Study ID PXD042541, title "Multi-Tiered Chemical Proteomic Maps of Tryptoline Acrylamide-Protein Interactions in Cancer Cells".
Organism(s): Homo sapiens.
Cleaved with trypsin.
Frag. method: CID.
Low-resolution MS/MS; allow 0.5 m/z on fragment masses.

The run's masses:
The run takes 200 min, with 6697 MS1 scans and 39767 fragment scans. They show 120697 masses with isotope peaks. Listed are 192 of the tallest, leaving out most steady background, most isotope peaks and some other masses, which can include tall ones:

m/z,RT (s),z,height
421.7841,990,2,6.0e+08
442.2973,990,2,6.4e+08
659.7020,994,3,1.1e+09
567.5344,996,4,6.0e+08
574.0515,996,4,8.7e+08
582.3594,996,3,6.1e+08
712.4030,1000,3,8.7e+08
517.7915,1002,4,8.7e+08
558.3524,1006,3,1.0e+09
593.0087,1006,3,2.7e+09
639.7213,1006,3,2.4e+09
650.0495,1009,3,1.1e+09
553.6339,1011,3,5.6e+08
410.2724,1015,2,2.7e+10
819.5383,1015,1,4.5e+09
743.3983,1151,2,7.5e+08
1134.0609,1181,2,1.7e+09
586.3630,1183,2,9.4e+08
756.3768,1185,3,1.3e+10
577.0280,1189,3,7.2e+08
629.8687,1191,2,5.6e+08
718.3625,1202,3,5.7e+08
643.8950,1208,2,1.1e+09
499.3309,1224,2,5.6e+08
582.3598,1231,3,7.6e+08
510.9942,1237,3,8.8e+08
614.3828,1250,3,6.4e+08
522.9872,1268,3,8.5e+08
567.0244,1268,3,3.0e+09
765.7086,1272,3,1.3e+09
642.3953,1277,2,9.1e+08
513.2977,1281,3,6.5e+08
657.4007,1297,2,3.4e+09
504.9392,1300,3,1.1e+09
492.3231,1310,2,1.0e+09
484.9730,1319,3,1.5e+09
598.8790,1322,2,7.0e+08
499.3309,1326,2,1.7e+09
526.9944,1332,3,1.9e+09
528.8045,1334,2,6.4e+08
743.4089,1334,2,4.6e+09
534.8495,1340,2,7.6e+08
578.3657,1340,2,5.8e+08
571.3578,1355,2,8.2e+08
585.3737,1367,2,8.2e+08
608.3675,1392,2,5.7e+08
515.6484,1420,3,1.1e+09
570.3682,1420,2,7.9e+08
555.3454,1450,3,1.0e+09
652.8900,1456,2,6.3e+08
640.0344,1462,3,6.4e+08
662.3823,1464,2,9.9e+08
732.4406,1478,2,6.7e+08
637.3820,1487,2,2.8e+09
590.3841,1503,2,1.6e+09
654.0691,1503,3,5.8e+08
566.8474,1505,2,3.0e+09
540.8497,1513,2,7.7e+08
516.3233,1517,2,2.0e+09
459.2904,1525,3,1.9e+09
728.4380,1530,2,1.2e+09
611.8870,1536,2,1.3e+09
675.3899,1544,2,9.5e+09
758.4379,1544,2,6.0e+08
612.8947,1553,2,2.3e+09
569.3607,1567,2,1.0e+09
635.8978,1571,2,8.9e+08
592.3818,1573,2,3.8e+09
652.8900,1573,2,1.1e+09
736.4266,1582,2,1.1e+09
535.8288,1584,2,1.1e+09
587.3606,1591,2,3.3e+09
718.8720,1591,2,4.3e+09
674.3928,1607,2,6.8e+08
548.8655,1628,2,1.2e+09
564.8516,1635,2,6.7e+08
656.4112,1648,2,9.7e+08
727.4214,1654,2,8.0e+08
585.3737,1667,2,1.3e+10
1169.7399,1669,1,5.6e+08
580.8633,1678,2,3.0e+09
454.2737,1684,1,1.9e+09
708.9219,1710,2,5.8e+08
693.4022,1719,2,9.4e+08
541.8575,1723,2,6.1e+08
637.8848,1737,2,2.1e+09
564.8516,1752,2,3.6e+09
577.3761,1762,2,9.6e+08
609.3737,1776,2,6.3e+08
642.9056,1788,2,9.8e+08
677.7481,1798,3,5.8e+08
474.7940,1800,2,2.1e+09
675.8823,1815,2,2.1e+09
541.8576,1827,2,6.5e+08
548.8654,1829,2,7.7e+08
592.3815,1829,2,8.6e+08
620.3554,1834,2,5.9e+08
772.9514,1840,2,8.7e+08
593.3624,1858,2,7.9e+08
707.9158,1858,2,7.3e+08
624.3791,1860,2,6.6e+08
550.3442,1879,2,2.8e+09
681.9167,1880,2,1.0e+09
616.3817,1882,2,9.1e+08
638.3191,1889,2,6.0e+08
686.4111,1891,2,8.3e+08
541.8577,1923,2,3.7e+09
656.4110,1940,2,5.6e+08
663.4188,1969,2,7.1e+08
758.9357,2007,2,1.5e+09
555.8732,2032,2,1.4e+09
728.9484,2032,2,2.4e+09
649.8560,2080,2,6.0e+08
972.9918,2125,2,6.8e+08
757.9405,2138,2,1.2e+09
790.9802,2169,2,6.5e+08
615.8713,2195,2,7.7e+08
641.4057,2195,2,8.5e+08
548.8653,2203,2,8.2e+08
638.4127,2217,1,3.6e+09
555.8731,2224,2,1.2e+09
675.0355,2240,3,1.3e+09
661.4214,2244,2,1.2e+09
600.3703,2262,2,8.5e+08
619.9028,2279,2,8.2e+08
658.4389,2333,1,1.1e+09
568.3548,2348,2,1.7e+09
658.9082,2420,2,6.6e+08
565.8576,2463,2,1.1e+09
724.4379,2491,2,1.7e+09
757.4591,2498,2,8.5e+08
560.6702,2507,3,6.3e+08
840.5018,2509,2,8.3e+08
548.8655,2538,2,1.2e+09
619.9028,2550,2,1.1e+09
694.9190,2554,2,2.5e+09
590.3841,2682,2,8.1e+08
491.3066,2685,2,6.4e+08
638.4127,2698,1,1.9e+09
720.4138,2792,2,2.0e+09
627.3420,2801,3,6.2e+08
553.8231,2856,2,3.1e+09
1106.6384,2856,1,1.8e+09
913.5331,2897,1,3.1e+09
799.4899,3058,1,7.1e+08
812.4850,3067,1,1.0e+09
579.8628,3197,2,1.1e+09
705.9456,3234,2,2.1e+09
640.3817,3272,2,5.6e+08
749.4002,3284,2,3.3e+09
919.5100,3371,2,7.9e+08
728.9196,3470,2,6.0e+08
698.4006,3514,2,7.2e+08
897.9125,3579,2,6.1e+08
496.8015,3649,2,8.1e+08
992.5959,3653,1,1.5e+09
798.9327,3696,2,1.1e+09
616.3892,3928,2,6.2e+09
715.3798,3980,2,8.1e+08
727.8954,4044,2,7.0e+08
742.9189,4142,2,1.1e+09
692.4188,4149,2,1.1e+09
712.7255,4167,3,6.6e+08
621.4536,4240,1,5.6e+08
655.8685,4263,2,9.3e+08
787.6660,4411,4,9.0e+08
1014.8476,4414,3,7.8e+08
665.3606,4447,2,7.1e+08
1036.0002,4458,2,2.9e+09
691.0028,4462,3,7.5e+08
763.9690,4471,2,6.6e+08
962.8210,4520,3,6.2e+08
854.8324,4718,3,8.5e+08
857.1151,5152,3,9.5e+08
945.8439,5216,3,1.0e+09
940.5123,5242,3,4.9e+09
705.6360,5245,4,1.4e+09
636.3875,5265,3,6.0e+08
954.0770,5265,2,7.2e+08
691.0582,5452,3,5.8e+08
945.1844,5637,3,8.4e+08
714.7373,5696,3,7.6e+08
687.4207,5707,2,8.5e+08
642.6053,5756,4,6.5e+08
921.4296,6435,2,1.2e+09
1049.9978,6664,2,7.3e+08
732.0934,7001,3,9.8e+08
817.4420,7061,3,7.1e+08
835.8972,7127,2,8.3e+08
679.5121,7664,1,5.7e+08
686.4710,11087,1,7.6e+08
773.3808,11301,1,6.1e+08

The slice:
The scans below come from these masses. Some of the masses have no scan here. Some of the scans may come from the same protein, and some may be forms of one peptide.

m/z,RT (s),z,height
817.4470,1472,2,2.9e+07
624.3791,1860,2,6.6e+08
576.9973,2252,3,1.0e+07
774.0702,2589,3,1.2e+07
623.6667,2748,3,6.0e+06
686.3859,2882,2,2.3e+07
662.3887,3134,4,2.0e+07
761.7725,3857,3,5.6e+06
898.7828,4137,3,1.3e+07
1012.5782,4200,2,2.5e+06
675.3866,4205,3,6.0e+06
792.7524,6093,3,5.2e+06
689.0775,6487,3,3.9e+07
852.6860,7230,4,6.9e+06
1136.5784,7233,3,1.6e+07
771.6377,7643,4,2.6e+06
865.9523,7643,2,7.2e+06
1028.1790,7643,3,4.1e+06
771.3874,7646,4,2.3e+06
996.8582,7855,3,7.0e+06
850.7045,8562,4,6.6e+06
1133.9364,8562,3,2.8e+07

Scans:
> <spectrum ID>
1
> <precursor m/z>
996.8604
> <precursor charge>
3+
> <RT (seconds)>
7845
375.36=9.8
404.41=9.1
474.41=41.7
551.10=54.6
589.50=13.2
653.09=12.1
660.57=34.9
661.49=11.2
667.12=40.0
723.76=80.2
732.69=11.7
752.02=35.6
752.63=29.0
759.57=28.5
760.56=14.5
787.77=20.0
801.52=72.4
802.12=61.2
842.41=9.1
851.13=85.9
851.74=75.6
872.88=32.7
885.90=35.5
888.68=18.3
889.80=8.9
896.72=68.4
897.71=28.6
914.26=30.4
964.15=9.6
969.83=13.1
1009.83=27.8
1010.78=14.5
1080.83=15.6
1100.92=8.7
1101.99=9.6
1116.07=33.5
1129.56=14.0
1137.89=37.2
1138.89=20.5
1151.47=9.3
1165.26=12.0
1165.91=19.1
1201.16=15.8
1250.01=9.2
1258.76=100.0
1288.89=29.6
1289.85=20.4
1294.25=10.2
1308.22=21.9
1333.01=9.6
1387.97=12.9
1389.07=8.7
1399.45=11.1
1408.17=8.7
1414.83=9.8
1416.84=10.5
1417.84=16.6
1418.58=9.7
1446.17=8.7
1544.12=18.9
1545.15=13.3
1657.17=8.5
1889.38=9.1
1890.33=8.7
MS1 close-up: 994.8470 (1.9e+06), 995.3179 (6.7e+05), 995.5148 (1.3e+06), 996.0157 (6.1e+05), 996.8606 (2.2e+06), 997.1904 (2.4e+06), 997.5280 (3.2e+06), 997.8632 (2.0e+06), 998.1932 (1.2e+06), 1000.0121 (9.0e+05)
Candidate: [TMTpro]-VQAERPDTMLGVVC[Trioxidation]GALHVADVSLR (confidence 90%)
Protein: Acetyl-CoA carboxylase 1 (ACACA, Q13085)
Labelled peaks:
m/z 375.36: y3
m/z 404.41: b1
m/z 474.41: y4
m/z 551.10: b7 2+
m/z 589.50: y5
m/z 660.57: y6
m/z 661.49: y6 isotope
m/z 667.12: b9 2+
m/z 723.76: b10 2+
m/z 732.69: b4
m/z 752.02: b11 2+
m/z 759.57: y7
m/z 760.56: y7 isotope
m/z 801.52: b12 2+
m/z 842.41: b13-H2O 2+
m/z 851.13: b13 2+
m/z 888.68: b5
m/z 889.80: b5 isotope
m/z 896.72: y8
m/z 897.71: y8 isotope
m/z 1009.83: y9
m/z 1010.78: y9 isotope
m/z 1080.83: y10
m/z 1100.92: b7
m/z 1129.56: y21 2+
m/z 1137.89: y11
m/z 1138.89: y11 isotope
m/z 1165.26: b19 2+
m/z 1288.89: y12
m/z 1289.85: y12 isotope
m/z 1333.01: b9
m/z 1387.97: y13
m/z 1389.07: y13 isotope
m/z 1408.17: b24 2+
m/z 1446.17: b10
m/z 1544.12: y15
m/z 1545.15: y15 isotope
m/z 1657.17: y16
m/z 1889.38: y18
m/z 1890.33: y18 isotope

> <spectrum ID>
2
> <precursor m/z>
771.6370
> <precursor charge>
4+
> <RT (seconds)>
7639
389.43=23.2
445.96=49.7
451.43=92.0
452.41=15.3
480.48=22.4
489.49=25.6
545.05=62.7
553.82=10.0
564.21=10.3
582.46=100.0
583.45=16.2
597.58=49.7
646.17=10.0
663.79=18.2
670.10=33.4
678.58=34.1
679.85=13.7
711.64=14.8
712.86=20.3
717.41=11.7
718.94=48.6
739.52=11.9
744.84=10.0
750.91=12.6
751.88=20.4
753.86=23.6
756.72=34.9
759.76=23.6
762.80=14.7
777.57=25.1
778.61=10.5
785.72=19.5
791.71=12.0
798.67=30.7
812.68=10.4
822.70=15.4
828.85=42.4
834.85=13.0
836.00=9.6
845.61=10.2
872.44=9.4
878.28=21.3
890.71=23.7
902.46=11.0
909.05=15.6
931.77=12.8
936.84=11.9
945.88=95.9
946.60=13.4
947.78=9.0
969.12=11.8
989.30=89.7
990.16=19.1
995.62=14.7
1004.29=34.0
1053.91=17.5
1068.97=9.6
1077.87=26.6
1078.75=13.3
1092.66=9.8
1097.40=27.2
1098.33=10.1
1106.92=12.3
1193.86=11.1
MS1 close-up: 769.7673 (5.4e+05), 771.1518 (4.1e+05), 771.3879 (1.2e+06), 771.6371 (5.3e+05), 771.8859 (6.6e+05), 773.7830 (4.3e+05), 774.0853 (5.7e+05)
Candidate: [TMTpro]-ASSQVLSESPSQDSLDAFMSEMK[TMTpro] selected as M+1 (confidence 85%); [TMTpro]-ASSQVLSESPSQ[Deamidated]DSLDAFMSEMK[TMTpro] (confidence 5%)
Either deamidation, or the instrument picked a heavier isotope.
Protein: Kanadaptin (SLC4A1AP, Q9BWU0)
Labelled peaks (top candidate):
m/z 451.43: y1
m/z 452.41: y1 isotope
m/z 582.46: y2
m/z 583.45: y2 isotope
m/z 597.58: b9 2+
m/z 678.58: b4
m/z 711.64: y3
m/z 777.57: b5
m/z 778.61: b5 isotope
m/z 798.67: y4
m/z 890.71: b6
m/z 945.88: y14 2+
m/z 989.30: y15 2+
m/z 1004.29: b17 2+
m/z 1053.91: y16 2+
m/z 1077.87: b18 2+
m/z 1097.40: y17 2+
m/z 1193.86: b9

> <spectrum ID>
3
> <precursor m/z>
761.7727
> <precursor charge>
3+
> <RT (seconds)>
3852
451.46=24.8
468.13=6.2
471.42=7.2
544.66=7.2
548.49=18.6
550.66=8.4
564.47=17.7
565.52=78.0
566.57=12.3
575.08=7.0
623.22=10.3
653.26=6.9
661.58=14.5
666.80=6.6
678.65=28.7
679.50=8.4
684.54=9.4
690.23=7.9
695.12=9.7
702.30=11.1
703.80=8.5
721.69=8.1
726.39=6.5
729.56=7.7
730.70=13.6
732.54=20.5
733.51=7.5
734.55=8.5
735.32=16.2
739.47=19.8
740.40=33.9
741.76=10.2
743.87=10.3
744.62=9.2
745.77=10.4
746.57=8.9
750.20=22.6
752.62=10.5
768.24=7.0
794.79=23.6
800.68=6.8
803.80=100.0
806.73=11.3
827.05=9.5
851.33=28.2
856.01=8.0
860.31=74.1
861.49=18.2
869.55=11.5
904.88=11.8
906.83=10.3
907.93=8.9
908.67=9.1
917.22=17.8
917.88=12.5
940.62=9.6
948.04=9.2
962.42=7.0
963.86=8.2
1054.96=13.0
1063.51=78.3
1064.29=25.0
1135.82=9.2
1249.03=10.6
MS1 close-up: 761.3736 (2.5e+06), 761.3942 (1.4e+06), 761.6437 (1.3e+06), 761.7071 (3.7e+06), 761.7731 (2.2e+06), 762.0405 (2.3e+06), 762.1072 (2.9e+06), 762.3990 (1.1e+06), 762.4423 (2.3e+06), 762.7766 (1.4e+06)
Candidate: TIQVENSHLILTGAGALNK[TMTpro] (confidence 98%)
Protein: Acetyl-CoA carboxylase 1 (ACACA, Q13085)
Labelled peaks:
m/z 451.46: y1
m/z 468.13: y7 2+
m/z 548.49: y2-NH3
m/z 565.52: y2
m/z 566.57: y2 isotope
m/z 575.08: y9 2+
m/z 661.58: y3-NH3
m/z 678.65: y3
m/z 679.50: y3 isotope
m/z 695.12: b13-H2O 2+
m/z 730.70: b14-H2O 2+
m/z 732.54: y4-NH3
m/z 733.51: y4-NH3 isotope
m/z 739.47: b14 2+
m/z 768.24: b15 2+
m/z 803.80: b16 2+
m/z 806.73: y5
m/z 860.31: b17 2+
m/z 917.22: b18 2+
m/z 1135.82: b10

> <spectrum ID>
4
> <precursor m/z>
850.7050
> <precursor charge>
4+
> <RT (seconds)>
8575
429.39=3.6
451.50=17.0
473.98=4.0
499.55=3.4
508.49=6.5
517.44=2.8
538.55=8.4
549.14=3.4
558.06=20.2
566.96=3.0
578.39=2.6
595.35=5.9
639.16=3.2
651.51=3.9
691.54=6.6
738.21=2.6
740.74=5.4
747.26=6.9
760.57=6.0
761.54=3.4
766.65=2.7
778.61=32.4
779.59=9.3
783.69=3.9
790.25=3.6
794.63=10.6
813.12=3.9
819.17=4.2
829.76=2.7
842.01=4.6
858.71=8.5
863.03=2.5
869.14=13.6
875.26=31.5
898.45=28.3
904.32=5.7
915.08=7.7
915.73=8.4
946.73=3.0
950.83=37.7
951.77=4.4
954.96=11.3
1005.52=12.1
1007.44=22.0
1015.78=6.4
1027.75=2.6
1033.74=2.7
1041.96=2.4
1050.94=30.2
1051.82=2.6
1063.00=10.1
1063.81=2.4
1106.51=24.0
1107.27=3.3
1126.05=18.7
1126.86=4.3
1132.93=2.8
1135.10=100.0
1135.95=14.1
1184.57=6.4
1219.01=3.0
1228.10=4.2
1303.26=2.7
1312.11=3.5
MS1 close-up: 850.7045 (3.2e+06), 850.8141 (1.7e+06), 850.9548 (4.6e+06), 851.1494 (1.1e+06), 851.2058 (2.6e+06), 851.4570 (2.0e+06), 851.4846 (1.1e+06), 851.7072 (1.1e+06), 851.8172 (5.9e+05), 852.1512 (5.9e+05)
Candidate: [TMTpro]-EGSLSPASVGSDTLSDLGISSLQDGLALHIR (confidence 99%)
Protein: Acetyl-CoA carboxylase 1 (ACACA, Q13085)
Labelled peaks:
m/z 538.55: y4
m/z 578.39: b3
m/z 691.54: b4
m/z 760.57: b5-H2O
m/z 761.54: b5-H2O isotope
m/z 778.61: b5
m/z 875.26: y26 3+
m/z 898.45: y17 2+
m/z 946.73: b7
m/z 954.96: y18 2+
m/z 1005.52: y19 2+
m/z 1015.78: b8-H2O
m/z 1033.74: b8
m/z 1063.00: y20 2+
m/z 1106.51: y21 2+
m/z 1126.05: y22-H2O 2+ or y22-NH3 2+
m/z 1184.57: y23 2+
m/z 1312.11: y26 2+

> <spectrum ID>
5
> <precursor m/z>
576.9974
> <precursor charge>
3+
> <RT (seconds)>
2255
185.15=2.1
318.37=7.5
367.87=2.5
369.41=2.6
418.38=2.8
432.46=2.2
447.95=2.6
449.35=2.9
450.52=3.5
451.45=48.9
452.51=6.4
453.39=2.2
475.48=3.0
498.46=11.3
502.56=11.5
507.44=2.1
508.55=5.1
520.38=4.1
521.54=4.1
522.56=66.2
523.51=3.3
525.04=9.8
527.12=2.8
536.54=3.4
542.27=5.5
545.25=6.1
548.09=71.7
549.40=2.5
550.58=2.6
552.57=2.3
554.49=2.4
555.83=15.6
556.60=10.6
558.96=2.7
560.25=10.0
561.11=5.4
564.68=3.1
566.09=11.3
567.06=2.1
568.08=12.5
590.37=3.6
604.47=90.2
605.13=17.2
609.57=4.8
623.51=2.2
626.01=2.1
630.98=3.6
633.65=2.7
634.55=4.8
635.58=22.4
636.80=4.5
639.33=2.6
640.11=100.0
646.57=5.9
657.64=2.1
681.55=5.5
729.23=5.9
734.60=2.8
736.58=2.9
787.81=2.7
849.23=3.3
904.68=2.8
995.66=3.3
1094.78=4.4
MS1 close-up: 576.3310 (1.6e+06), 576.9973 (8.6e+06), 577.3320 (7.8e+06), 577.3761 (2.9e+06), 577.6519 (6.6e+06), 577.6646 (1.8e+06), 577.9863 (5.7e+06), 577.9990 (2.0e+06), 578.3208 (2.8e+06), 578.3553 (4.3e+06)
Candidate: RPGAALDPGC[Carbamidomethyl]VLAK[TMTpro] (confidence 99%)
Protein: Acetyl-CoA carboxylase 1 (ACACA, Q13085)
Labelled peaks:
m/z 418.38: b9 2+
m/z 451.45: y1
m/z 452.51: y1 isotope
m/z 498.46: b10 2+
m/z 522.56: y2
m/z 523.51: y2 isotope
m/z 525.04: y7 2+
m/z 548.09: b11 2+
m/z 549.40: b6-NH3
m/z 604.47: b12 2+
m/z 635.58: y3
m/z 640.11: b13 2+
m/z 681.55: b7
m/z 734.60: y4
m/z 995.66: b10
m/z 1094.78: b11

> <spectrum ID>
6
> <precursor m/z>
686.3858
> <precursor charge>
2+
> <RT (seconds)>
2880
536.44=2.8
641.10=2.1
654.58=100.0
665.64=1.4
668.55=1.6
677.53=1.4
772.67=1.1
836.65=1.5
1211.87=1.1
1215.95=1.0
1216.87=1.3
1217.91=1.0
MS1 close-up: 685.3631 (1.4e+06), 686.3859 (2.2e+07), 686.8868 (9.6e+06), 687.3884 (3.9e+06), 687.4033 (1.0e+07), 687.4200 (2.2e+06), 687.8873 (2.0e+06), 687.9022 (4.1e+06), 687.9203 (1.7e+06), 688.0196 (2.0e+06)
Candidate: [TMTpro]-M[Oxidation]AALEVYVR (confidence 90%)
Protein: Acetyl-CoA carboxylase 1 (ACACA, Q13085)
Labelled peaks:
m/z 536.44: y4
m/z 836.65: b5

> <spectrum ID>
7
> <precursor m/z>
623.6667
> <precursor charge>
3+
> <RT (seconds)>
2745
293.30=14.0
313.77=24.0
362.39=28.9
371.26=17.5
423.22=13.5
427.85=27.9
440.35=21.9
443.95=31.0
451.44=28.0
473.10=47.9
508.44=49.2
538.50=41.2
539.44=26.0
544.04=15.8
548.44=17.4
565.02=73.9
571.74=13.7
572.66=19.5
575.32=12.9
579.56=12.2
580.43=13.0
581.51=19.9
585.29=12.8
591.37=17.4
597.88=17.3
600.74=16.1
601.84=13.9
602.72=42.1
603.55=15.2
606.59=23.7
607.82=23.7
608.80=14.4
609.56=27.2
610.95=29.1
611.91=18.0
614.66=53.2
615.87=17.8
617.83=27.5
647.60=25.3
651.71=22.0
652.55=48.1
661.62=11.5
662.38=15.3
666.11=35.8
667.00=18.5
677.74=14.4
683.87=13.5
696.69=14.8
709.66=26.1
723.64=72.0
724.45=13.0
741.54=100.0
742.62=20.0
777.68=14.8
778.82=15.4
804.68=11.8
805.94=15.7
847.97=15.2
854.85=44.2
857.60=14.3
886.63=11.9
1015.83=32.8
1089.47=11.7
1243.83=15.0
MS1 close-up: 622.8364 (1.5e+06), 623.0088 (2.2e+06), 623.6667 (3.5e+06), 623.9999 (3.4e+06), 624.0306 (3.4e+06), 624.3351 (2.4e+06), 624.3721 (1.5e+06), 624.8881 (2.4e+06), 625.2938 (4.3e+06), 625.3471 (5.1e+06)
Candidate: [TMTpro]-AYIAYELN[Deamidated]SVQHR (confidence 95%)
Protein: Acetyl-CoA carboxylase 1 (ACACA, Q13085)
Labelled peaks:
m/z 362.39: y6-H2O 2+ or b4 2+
m/z 371.26: y6 2+
m/z 427.85: y7 2+
m/z 440.35: y3
m/z 508.44: b6 2+
m/z 539.44: y4 or b2
m/z 565.02: b7 2+
m/z 609.56: y10 2+
m/z 617.83: precursor-H2O 3+
m/z 652.55: b3
m/z 666.11: y11 2+ or b9 2+
m/z 723.64: b4
m/z 724.45: b4 isotope
m/z 741.54: y6
m/z 742.62: y6 isotope
m/z 886.63: b5
m/z 1015.83: b6
m/z 1243.83: b8

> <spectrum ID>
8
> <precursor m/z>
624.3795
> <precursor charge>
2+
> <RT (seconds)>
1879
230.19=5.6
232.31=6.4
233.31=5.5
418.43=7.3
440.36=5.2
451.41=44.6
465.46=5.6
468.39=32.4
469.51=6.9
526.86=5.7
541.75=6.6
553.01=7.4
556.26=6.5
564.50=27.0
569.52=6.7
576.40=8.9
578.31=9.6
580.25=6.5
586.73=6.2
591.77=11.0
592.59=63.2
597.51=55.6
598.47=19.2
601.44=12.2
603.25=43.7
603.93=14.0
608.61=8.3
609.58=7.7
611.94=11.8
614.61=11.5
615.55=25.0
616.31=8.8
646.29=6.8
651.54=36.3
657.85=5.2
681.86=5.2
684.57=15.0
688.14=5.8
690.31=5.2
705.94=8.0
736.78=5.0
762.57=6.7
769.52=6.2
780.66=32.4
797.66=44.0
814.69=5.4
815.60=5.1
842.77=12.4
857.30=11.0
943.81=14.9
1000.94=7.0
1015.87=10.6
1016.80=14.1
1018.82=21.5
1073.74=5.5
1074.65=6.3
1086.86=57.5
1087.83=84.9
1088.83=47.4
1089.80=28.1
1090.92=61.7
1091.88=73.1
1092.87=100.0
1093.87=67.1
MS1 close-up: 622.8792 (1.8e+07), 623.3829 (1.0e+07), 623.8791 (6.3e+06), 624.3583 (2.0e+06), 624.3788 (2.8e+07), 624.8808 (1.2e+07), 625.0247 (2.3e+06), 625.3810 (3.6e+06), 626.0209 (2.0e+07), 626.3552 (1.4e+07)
Candidate: no confident match

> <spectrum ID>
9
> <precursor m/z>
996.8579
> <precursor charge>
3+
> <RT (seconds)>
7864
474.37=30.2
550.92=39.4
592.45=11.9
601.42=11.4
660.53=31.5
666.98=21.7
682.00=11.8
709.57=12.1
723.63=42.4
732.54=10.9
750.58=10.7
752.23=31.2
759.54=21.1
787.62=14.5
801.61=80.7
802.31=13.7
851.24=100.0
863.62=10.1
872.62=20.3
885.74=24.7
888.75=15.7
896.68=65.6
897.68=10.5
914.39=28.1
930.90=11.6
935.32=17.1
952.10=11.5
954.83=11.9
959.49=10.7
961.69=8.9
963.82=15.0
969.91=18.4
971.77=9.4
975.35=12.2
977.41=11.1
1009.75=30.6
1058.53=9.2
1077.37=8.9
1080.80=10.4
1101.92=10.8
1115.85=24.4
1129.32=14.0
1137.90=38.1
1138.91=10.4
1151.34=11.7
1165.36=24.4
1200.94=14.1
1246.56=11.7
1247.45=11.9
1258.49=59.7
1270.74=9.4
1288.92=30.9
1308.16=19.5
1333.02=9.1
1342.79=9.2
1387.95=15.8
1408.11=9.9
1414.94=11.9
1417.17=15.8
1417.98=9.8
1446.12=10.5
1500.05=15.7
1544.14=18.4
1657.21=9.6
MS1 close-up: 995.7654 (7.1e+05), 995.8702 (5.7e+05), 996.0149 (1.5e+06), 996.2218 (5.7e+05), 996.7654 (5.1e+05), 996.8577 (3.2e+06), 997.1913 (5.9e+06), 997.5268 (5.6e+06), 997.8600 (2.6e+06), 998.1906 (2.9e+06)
Same precursor as scan 1 and at about the same time. Shared peaks include that scan's y9, y10, y11, y12, y13, y15, y16 and y21 2+.
Candidate: [TMTpro]-VQAERPDTMLGVVC[Trioxidation]GALHVADVSLR (confidence 90%)
Protein: Acetyl-CoA carboxylase 1 (ACACA, Q13085)
Labelled peaks:
m/z 474.37: y4
m/z 550.92: b7 2+
m/z 601.42: b8 2+
m/z 660.53: y6
m/z 666.98: b9 2+
m/z 723.63: b10 2+
m/z 732.54: b4
m/z 752.23: b11 2+
m/z 759.54: y7
m/z 801.61: b12 2+
m/z 851.24: b13 2+
m/z 885.74: y17-H2O 2+
m/z 888.75: b5
m/z 896.68: y8
m/z 897.68: y8 isotope
m/z 1009.75: y9
m/z 1080.80: y10
m/z 1115.85: b18 2+
m/z 1129.32: y21 2+
m/z 1137.90: y11
m/z 1138.91: y11 isotope
m/z 1165.36: b19 2+
m/z 1200.94: b20 2+
m/z 1258.49: b21 2+
m/z 1288.92: y12
m/z 1308.16: b22 2+
m/z 1333.02: b9
m/z 1387.95: y13
m/z 1408.11: b24 2+
m/z 1446.12: b10
m/z 1544.14: y15
m/z 1657.21: y16

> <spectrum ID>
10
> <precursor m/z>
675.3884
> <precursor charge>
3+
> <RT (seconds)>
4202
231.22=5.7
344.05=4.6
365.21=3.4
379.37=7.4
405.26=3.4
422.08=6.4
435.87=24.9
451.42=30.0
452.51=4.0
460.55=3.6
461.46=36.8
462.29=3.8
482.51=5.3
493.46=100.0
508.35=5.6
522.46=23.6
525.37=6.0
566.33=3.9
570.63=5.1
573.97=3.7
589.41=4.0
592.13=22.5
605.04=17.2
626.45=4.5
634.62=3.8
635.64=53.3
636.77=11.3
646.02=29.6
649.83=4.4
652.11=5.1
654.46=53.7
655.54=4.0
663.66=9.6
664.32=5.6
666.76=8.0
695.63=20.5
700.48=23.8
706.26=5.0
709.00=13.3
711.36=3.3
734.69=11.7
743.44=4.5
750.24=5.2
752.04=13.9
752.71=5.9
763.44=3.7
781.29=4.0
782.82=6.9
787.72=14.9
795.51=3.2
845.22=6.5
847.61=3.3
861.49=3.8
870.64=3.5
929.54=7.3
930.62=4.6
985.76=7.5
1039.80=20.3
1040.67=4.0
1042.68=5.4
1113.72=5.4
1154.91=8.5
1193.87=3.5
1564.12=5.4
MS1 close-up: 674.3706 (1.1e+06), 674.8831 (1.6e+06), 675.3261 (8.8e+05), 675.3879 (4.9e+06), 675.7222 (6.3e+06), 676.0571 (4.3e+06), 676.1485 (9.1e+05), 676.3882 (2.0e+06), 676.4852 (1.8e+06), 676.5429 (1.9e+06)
Relative to scan 5, this peptide measures about 295.17 Da heavier. The peaks in common include that scan's y1, y2, y3 and y4. Moved by the same mass, divided by the ion's charge: scan 5's b10 2+ to 646.02, b11 2+ to 695.63, b12 2+ to 752.04, b13 2+ to 787.72.
Candidate: [TMTpro]-RPGAALDPGC[Trioxidation]VLAK[TMTpro] (confidence 90%)
Protein: Acetyl-CoA carboxylase 1 (ACACA, Q13085)
Labelled peaks:
m/z 344.05: b4 2+
m/z 379.37: b5 2+
m/z 435.87: b6 2+
m/z 451.42: y1
m/z 452.51: y1 isotope
m/z 461.46: b1
m/z 462.29: b1 isotope
m/z 493.46: b7 2+
m/z 522.46: y2
m/z 570.63: b9 2+
m/z 634.62: y9 2+
m/z 635.64: y3
m/z 636.77: y3 isotope
m/z 646.02: b10 2+
m/z 695.63: b11 2+
m/z 734.69: y4
m/z 752.04: b12 2+
m/z 782.82: y13 2+
m/z 787.72: b13 2+
m/z 870.64: b6
m/z 985.76: b7
m/z 1039.80: y7
m/z 1040.67: y7 isotope
m/z 1154.91: y8
m/z 1564.12: y13

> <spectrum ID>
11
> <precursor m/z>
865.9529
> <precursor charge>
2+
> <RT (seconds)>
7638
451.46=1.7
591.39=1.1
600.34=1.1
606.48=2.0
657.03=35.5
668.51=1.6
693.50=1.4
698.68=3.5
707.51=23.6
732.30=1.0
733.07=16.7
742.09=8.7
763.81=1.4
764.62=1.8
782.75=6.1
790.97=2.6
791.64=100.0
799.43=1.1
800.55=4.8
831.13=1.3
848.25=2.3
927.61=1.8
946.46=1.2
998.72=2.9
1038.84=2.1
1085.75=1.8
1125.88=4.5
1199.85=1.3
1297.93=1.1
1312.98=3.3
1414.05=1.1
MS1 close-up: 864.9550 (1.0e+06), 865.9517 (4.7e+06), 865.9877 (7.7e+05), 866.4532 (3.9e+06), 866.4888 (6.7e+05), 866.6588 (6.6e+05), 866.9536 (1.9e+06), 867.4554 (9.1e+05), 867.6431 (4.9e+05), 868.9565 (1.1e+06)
Candidate: [TMTpro]-EMAQYASNITSVL (confidence 90%)
Protein: Acetyl-CoA carboxylase 1 (ACACA, Q13085)
Labelled peaks:
m/z 764.62: b4
m/z 927.61: b5
m/z 998.72: b6
m/z 1085.75: b7
m/z 1312.98: b9

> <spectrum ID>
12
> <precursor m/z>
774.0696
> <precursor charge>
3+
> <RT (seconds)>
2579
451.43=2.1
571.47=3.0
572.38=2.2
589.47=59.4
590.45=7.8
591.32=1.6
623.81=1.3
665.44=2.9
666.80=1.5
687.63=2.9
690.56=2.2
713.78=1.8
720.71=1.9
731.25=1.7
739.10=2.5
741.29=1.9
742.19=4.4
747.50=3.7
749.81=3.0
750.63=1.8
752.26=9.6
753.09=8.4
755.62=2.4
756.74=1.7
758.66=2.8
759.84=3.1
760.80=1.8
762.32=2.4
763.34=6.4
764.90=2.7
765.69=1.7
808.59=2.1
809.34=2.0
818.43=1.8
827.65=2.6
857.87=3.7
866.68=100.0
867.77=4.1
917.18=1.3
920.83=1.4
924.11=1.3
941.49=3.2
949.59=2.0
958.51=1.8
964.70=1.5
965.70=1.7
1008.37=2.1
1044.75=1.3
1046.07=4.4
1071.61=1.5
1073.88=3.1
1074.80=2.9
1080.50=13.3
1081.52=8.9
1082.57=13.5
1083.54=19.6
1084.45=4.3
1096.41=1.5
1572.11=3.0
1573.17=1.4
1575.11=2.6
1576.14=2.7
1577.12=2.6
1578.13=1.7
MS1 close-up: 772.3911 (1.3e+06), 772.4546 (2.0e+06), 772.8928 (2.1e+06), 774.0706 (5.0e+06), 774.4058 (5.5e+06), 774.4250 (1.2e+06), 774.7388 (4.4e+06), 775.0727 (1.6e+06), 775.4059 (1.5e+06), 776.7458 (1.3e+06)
Candidate: [TMTpro]-TC[Carbamidomethyl]VFEK[TMTpro]ENDPSVMR (confidence 99%)
Protein: Acetyl-CoA carboxylase 1 (ACACA, Q13085)
Labelled peaks:
m/z 571.47: y5-H2O
m/z 589.47: y5
m/z 590.45: y5 isotope
m/z 665.44: b3
m/z 687.63: b6 2+
m/z 690.56: y9 2+
m/z 752.26: b7 2+
m/z 809.34: b8 2+
m/z 818.43: y7
m/z 866.68: b9 2+
m/z 941.49: b5
m/z 1008.37: b12 2+
m/z 1073.88: b13 2+

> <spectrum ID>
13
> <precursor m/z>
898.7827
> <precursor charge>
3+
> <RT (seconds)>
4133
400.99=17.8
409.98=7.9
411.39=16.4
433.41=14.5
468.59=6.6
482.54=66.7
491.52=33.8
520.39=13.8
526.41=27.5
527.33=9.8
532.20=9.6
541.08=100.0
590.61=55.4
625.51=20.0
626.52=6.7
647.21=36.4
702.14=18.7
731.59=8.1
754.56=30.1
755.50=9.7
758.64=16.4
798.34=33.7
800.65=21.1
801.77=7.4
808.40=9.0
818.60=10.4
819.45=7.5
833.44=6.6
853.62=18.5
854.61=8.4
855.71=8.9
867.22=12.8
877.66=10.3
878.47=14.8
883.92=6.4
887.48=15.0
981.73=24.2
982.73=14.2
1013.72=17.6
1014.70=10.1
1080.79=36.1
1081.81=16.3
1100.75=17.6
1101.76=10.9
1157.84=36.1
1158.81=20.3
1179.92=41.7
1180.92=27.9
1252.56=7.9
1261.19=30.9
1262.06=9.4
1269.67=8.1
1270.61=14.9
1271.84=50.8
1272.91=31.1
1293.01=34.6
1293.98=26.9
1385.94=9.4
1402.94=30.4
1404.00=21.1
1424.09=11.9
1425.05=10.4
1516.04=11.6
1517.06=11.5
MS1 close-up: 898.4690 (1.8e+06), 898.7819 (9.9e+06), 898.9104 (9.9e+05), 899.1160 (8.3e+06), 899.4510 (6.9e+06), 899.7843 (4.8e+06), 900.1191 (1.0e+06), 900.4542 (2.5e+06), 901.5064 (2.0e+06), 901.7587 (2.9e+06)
Candidate: [TMTpro]-QSPNSYVVIMNGSC[Carbamidomethyl]VEVDVHR (confidence 99%)
Protein: Acetyl-CoA carboxylase 1 (ACACA, Q13085)
Labelled peaks:
m/z 409.98: b5 2+
m/z 411.39: y3
m/z 433.41: b1
m/z 468.59: y12 3+
m/z 491.52: b6 2+
m/z 520.39: b2
m/z 526.41: y4
m/z 527.33: y4 isotope
m/z 541.08: b7 2+
m/z 590.61: b8 2+
m/z 625.51: y5
m/z 626.52: y5 isotope
m/z 647.21: b9 2+
m/z 702.14: y12 2+
m/z 731.59: b4
m/z 754.56: y6
m/z 755.50: y6 isotope
m/z 758.64: y13 2+
m/z 798.34: b12 2+
m/z 800.65: b5-H2O
m/z 801.77: b5-H2O isotope
m/z 818.60: b5
m/z 853.62: y7
m/z 854.61: y7 isotope
m/z 981.73: b6
m/z 1013.72: y8
m/z 1014.70: y8 isotope
m/z 1080.79: b7
m/z 1081.81: b7 isotope
m/z 1100.75: y9
m/z 1101.76: y9 isotope
m/z 1157.84: y10
m/z 1158.81: y10 isotope
m/z 1179.92: b8
m/z 1180.92: b8 isotope
m/z 1271.84: y11
m/z 1272.91: y11 isotope
m/z 1293.01: b9
m/z 1293.98: b9 isotope
m/z 1402.94: y12
m/z 1404.00: y12 isotope
m/z 1424.09: b10
m/z 1425.05: b10 isotope
m/z 1516.04: y13
m/z 1517.06: y13 isotope

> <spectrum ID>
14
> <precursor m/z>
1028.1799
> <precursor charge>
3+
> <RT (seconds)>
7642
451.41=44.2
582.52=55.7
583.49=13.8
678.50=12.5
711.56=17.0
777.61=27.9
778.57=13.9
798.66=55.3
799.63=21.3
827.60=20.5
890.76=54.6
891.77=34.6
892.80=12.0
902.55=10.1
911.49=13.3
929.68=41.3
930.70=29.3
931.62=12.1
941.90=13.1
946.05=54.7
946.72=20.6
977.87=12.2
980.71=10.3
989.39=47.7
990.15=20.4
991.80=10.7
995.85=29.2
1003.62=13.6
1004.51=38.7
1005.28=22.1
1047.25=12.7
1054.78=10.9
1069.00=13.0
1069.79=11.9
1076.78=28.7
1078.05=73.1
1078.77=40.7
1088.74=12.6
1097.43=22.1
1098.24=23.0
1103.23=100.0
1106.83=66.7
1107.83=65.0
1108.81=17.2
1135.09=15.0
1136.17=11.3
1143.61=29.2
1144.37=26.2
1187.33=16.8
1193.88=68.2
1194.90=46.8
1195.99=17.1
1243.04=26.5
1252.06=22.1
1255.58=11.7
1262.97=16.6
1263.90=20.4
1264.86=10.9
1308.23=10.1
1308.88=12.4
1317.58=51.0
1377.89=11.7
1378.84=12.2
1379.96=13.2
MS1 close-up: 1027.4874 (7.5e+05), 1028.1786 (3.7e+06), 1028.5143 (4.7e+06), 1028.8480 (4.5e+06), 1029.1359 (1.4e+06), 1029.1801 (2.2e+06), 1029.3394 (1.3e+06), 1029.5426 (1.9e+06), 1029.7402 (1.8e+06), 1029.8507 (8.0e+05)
Candidate: [TMTpro]-ASSQVLSESPSQDSLDAFMSEMK[TMTpro] (confidence 99%)
Protein: Kanadaptin (SLC4A1AP, Q9BWU0)
Labelled peaks:
m/z 451.41: y1
m/z 582.52: y2
m/z 583.49: y2 isotope
m/z 678.50: b4
m/z 711.56: y3
m/z 777.61: b5
m/z 778.57: b5 isotope
m/z 798.66: y4
m/z 799.63: y4 isotope
m/z 890.76: b6
m/z 891.77: b6 isotope
m/z 929.68: y5
m/z 930.70: y5 isotope
m/z 977.87: b7
m/z 989.39: y15 2+
m/z 1076.78: y6
m/z 1097.43: y17 2+
m/z 1106.83: b8
m/z 1193.88: b9
m/z 1194.90: b9 isotope
m/z 1377.89: b11
m/z 1378.84: b11 isotope

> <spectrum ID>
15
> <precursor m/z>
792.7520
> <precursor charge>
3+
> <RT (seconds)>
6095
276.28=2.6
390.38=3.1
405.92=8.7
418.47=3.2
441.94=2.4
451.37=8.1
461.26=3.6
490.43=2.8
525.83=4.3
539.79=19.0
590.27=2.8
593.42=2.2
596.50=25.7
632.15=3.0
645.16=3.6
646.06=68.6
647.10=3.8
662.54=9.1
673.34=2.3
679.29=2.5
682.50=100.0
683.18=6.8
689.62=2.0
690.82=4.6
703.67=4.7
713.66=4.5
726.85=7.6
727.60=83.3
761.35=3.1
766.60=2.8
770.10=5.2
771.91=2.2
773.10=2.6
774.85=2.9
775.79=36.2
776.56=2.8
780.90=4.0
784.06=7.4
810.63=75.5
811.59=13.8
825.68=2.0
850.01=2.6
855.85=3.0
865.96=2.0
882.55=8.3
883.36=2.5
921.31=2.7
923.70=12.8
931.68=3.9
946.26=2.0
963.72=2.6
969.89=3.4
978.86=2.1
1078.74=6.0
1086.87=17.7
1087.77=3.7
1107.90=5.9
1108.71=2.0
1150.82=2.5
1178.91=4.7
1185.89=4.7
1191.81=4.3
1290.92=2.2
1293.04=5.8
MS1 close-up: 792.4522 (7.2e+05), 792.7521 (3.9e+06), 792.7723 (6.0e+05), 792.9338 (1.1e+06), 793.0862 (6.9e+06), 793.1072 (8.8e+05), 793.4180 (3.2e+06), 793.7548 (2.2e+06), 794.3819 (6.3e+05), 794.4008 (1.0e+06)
Candidate: [TMTpro]-EC[Carbamidomethyl]C[Carbamidomethyl]QPVLVYIPPQAELR (confidence 99%)
Protein: Acetyl-CoA carboxylase 1 (ACACA, Q13085)
Labelled peaks:
m/z 405.92: y7 2+
m/z 539.79: b6 2+
m/z 593.42: y10 2+
m/z 596.50: b7 2+
m/z 646.06: b8 2+
m/z 713.66: y6
m/z 727.60: b9 2+
m/z 784.06: b10 2+
m/z 810.63: y7
m/z 811.59: y7 isotope
m/z 882.55: b4
m/z 883.36: b4 isotope
m/z 923.70: y8
m/z 1078.74: b6
m/z 1086.87: y9
m/z 1087.77: y9 isotope
m/z 1185.89: y10
m/z 1191.81: b7
m/z 1290.92: b8

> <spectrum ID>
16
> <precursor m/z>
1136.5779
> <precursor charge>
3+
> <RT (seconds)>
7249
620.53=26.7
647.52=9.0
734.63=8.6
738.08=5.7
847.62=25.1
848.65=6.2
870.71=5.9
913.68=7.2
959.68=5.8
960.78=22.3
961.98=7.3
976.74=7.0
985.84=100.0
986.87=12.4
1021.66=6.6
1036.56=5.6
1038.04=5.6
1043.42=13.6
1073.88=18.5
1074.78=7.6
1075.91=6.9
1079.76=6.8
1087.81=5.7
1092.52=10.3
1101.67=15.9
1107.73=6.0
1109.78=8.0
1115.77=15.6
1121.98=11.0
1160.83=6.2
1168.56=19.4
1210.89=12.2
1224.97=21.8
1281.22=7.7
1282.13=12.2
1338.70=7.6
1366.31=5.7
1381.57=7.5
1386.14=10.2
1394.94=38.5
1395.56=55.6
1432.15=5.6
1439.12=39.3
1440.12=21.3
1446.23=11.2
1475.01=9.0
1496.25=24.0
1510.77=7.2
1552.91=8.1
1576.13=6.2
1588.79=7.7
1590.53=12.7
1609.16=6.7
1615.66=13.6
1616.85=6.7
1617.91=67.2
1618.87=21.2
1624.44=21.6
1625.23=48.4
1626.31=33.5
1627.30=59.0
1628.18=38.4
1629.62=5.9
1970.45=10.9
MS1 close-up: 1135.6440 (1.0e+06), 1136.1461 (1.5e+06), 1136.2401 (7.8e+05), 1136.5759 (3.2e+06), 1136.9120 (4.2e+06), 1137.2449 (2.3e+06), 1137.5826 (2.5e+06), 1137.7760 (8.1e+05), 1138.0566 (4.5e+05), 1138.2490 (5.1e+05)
Candidate: [TMTpro]-LSDGGLLLSYDGSSYTTYMK[TMTpro]EEVDR (confidence 99%)
Protein: Acetyl-CoA carboxylase 1 (ACACA, Q13085)
Labelled peaks:
m/z 620.53: b3
m/z 647.52: y5
m/z 734.63: b5
m/z 738.08: y9 2+
m/z 847.62: b6
m/z 848.65: b6 isotope
m/z 913.68: y12 2+
m/z 960.78: b7
m/z 961.98: b7 isotope
m/z 976.74: y14-H2O 2+
m/z 985.84: y14 2+
m/z 1043.42: y15 2+
m/z 1073.88: b8
m/z 1074.78: b8 isotope
m/z 1079.76: y6
m/z 1115.77: y16-H2O 2+
m/z 1160.83: b9
m/z 1210.89: y7
m/z 1224.97: y18 2+
m/z 1281.22: y19 2+
m/z 1366.31: y21 2+
m/z 1381.57: b20 2+
m/z 1394.94: y22 2+
m/z 1439.12: b11
m/z 1440.12: b11 isotope
m/z 1446.23: b21 2+
m/z 1475.01: y9
m/z 1576.13: y10

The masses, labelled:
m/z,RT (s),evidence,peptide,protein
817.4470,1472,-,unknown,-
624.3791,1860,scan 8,unknown,-
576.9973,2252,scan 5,RPGAALDPGC[Carbamidomethyl]VLAK[TMTpro],ACACA
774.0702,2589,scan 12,[TMTpro]-TC[Carbamidomethyl]VFEK[TMTpro]ENDPSVMR,ACACA
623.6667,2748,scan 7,[TMTpro]-AYIAYELN[Deamidated]SVQHR,ACACA
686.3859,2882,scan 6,[TMTpro]-M[Oxidation]AALEVYVR,ACACA
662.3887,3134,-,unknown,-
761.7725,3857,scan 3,TIQVENSHLILTGAGALNK[TMTpro],ACACA
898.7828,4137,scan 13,[TMTpro]-QSPNSYVVIMNGSC[Carbamidomethyl]VEVDVHR,ACACA
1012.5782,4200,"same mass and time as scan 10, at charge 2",[TMTpro]-RPGAALDPGC[Trioxidation]VLAK[TMTpro],ACACA
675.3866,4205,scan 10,[TMTpro]-RPGAALDPGC[Trioxidation]VLAK[TMTpro],ACACA
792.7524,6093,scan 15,[TMTpro]-EC[Carbamidomethyl]C[Carbamidomethyl]QPVLVYIPPQAELR,ACACA
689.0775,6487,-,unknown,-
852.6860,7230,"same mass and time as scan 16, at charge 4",[TMTpro]-LSDGGLLLSYDGSSYTTYMK[TMTpro]EEVDR,ACACA
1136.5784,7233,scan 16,[TMTpro]-LSDGGLLLSYDGSSYTTYMK[TMTpro]EEVDR,ACACA
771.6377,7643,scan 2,[TMTpro]-ASSQVLSESPSQDSLDAFMSEMK[TMTpro] selected as M+1,SLC4A1AP
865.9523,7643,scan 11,[TMTpro]-EMAQYASNITSVL,ACACA
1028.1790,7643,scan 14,[TMTpro]-ASSQVLSESPSQDSLDAFMSEMK[TMTpro],SLC4A1AP
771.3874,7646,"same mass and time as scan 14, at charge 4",[TMTpro]-ASSQVLSESPSQDSLDAFMSEMK[TMTpro],SLC4A1AP
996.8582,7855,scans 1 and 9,[TMTpro]-VQAERPDTMLGVVC[Trioxidation]GALHVADVSLR,ACACA
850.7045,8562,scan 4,[TMTpro]-EGSLSPASVGSDTLSDLGISSLQDGLALHIR,ACACA
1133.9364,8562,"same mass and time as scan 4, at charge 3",[TMTpro]-EGSLSPASVGSDTLSDLGISSLQDGLALHIR,ACACA

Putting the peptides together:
- Scans 1, 3, 4, 5, 6, 7, 9, 10, 11, 12, 13, 15 and 16: 11 peptides of Acetyl-CoA carboxylase 1 (ACACA, Q13085). These scans cover residues 46-76, 621-645, 688-733, 742-755, 804-817, 921-933, 1147-1155, 1157-1169, 1838-1856 and 2073-2089 of its 2346 residues.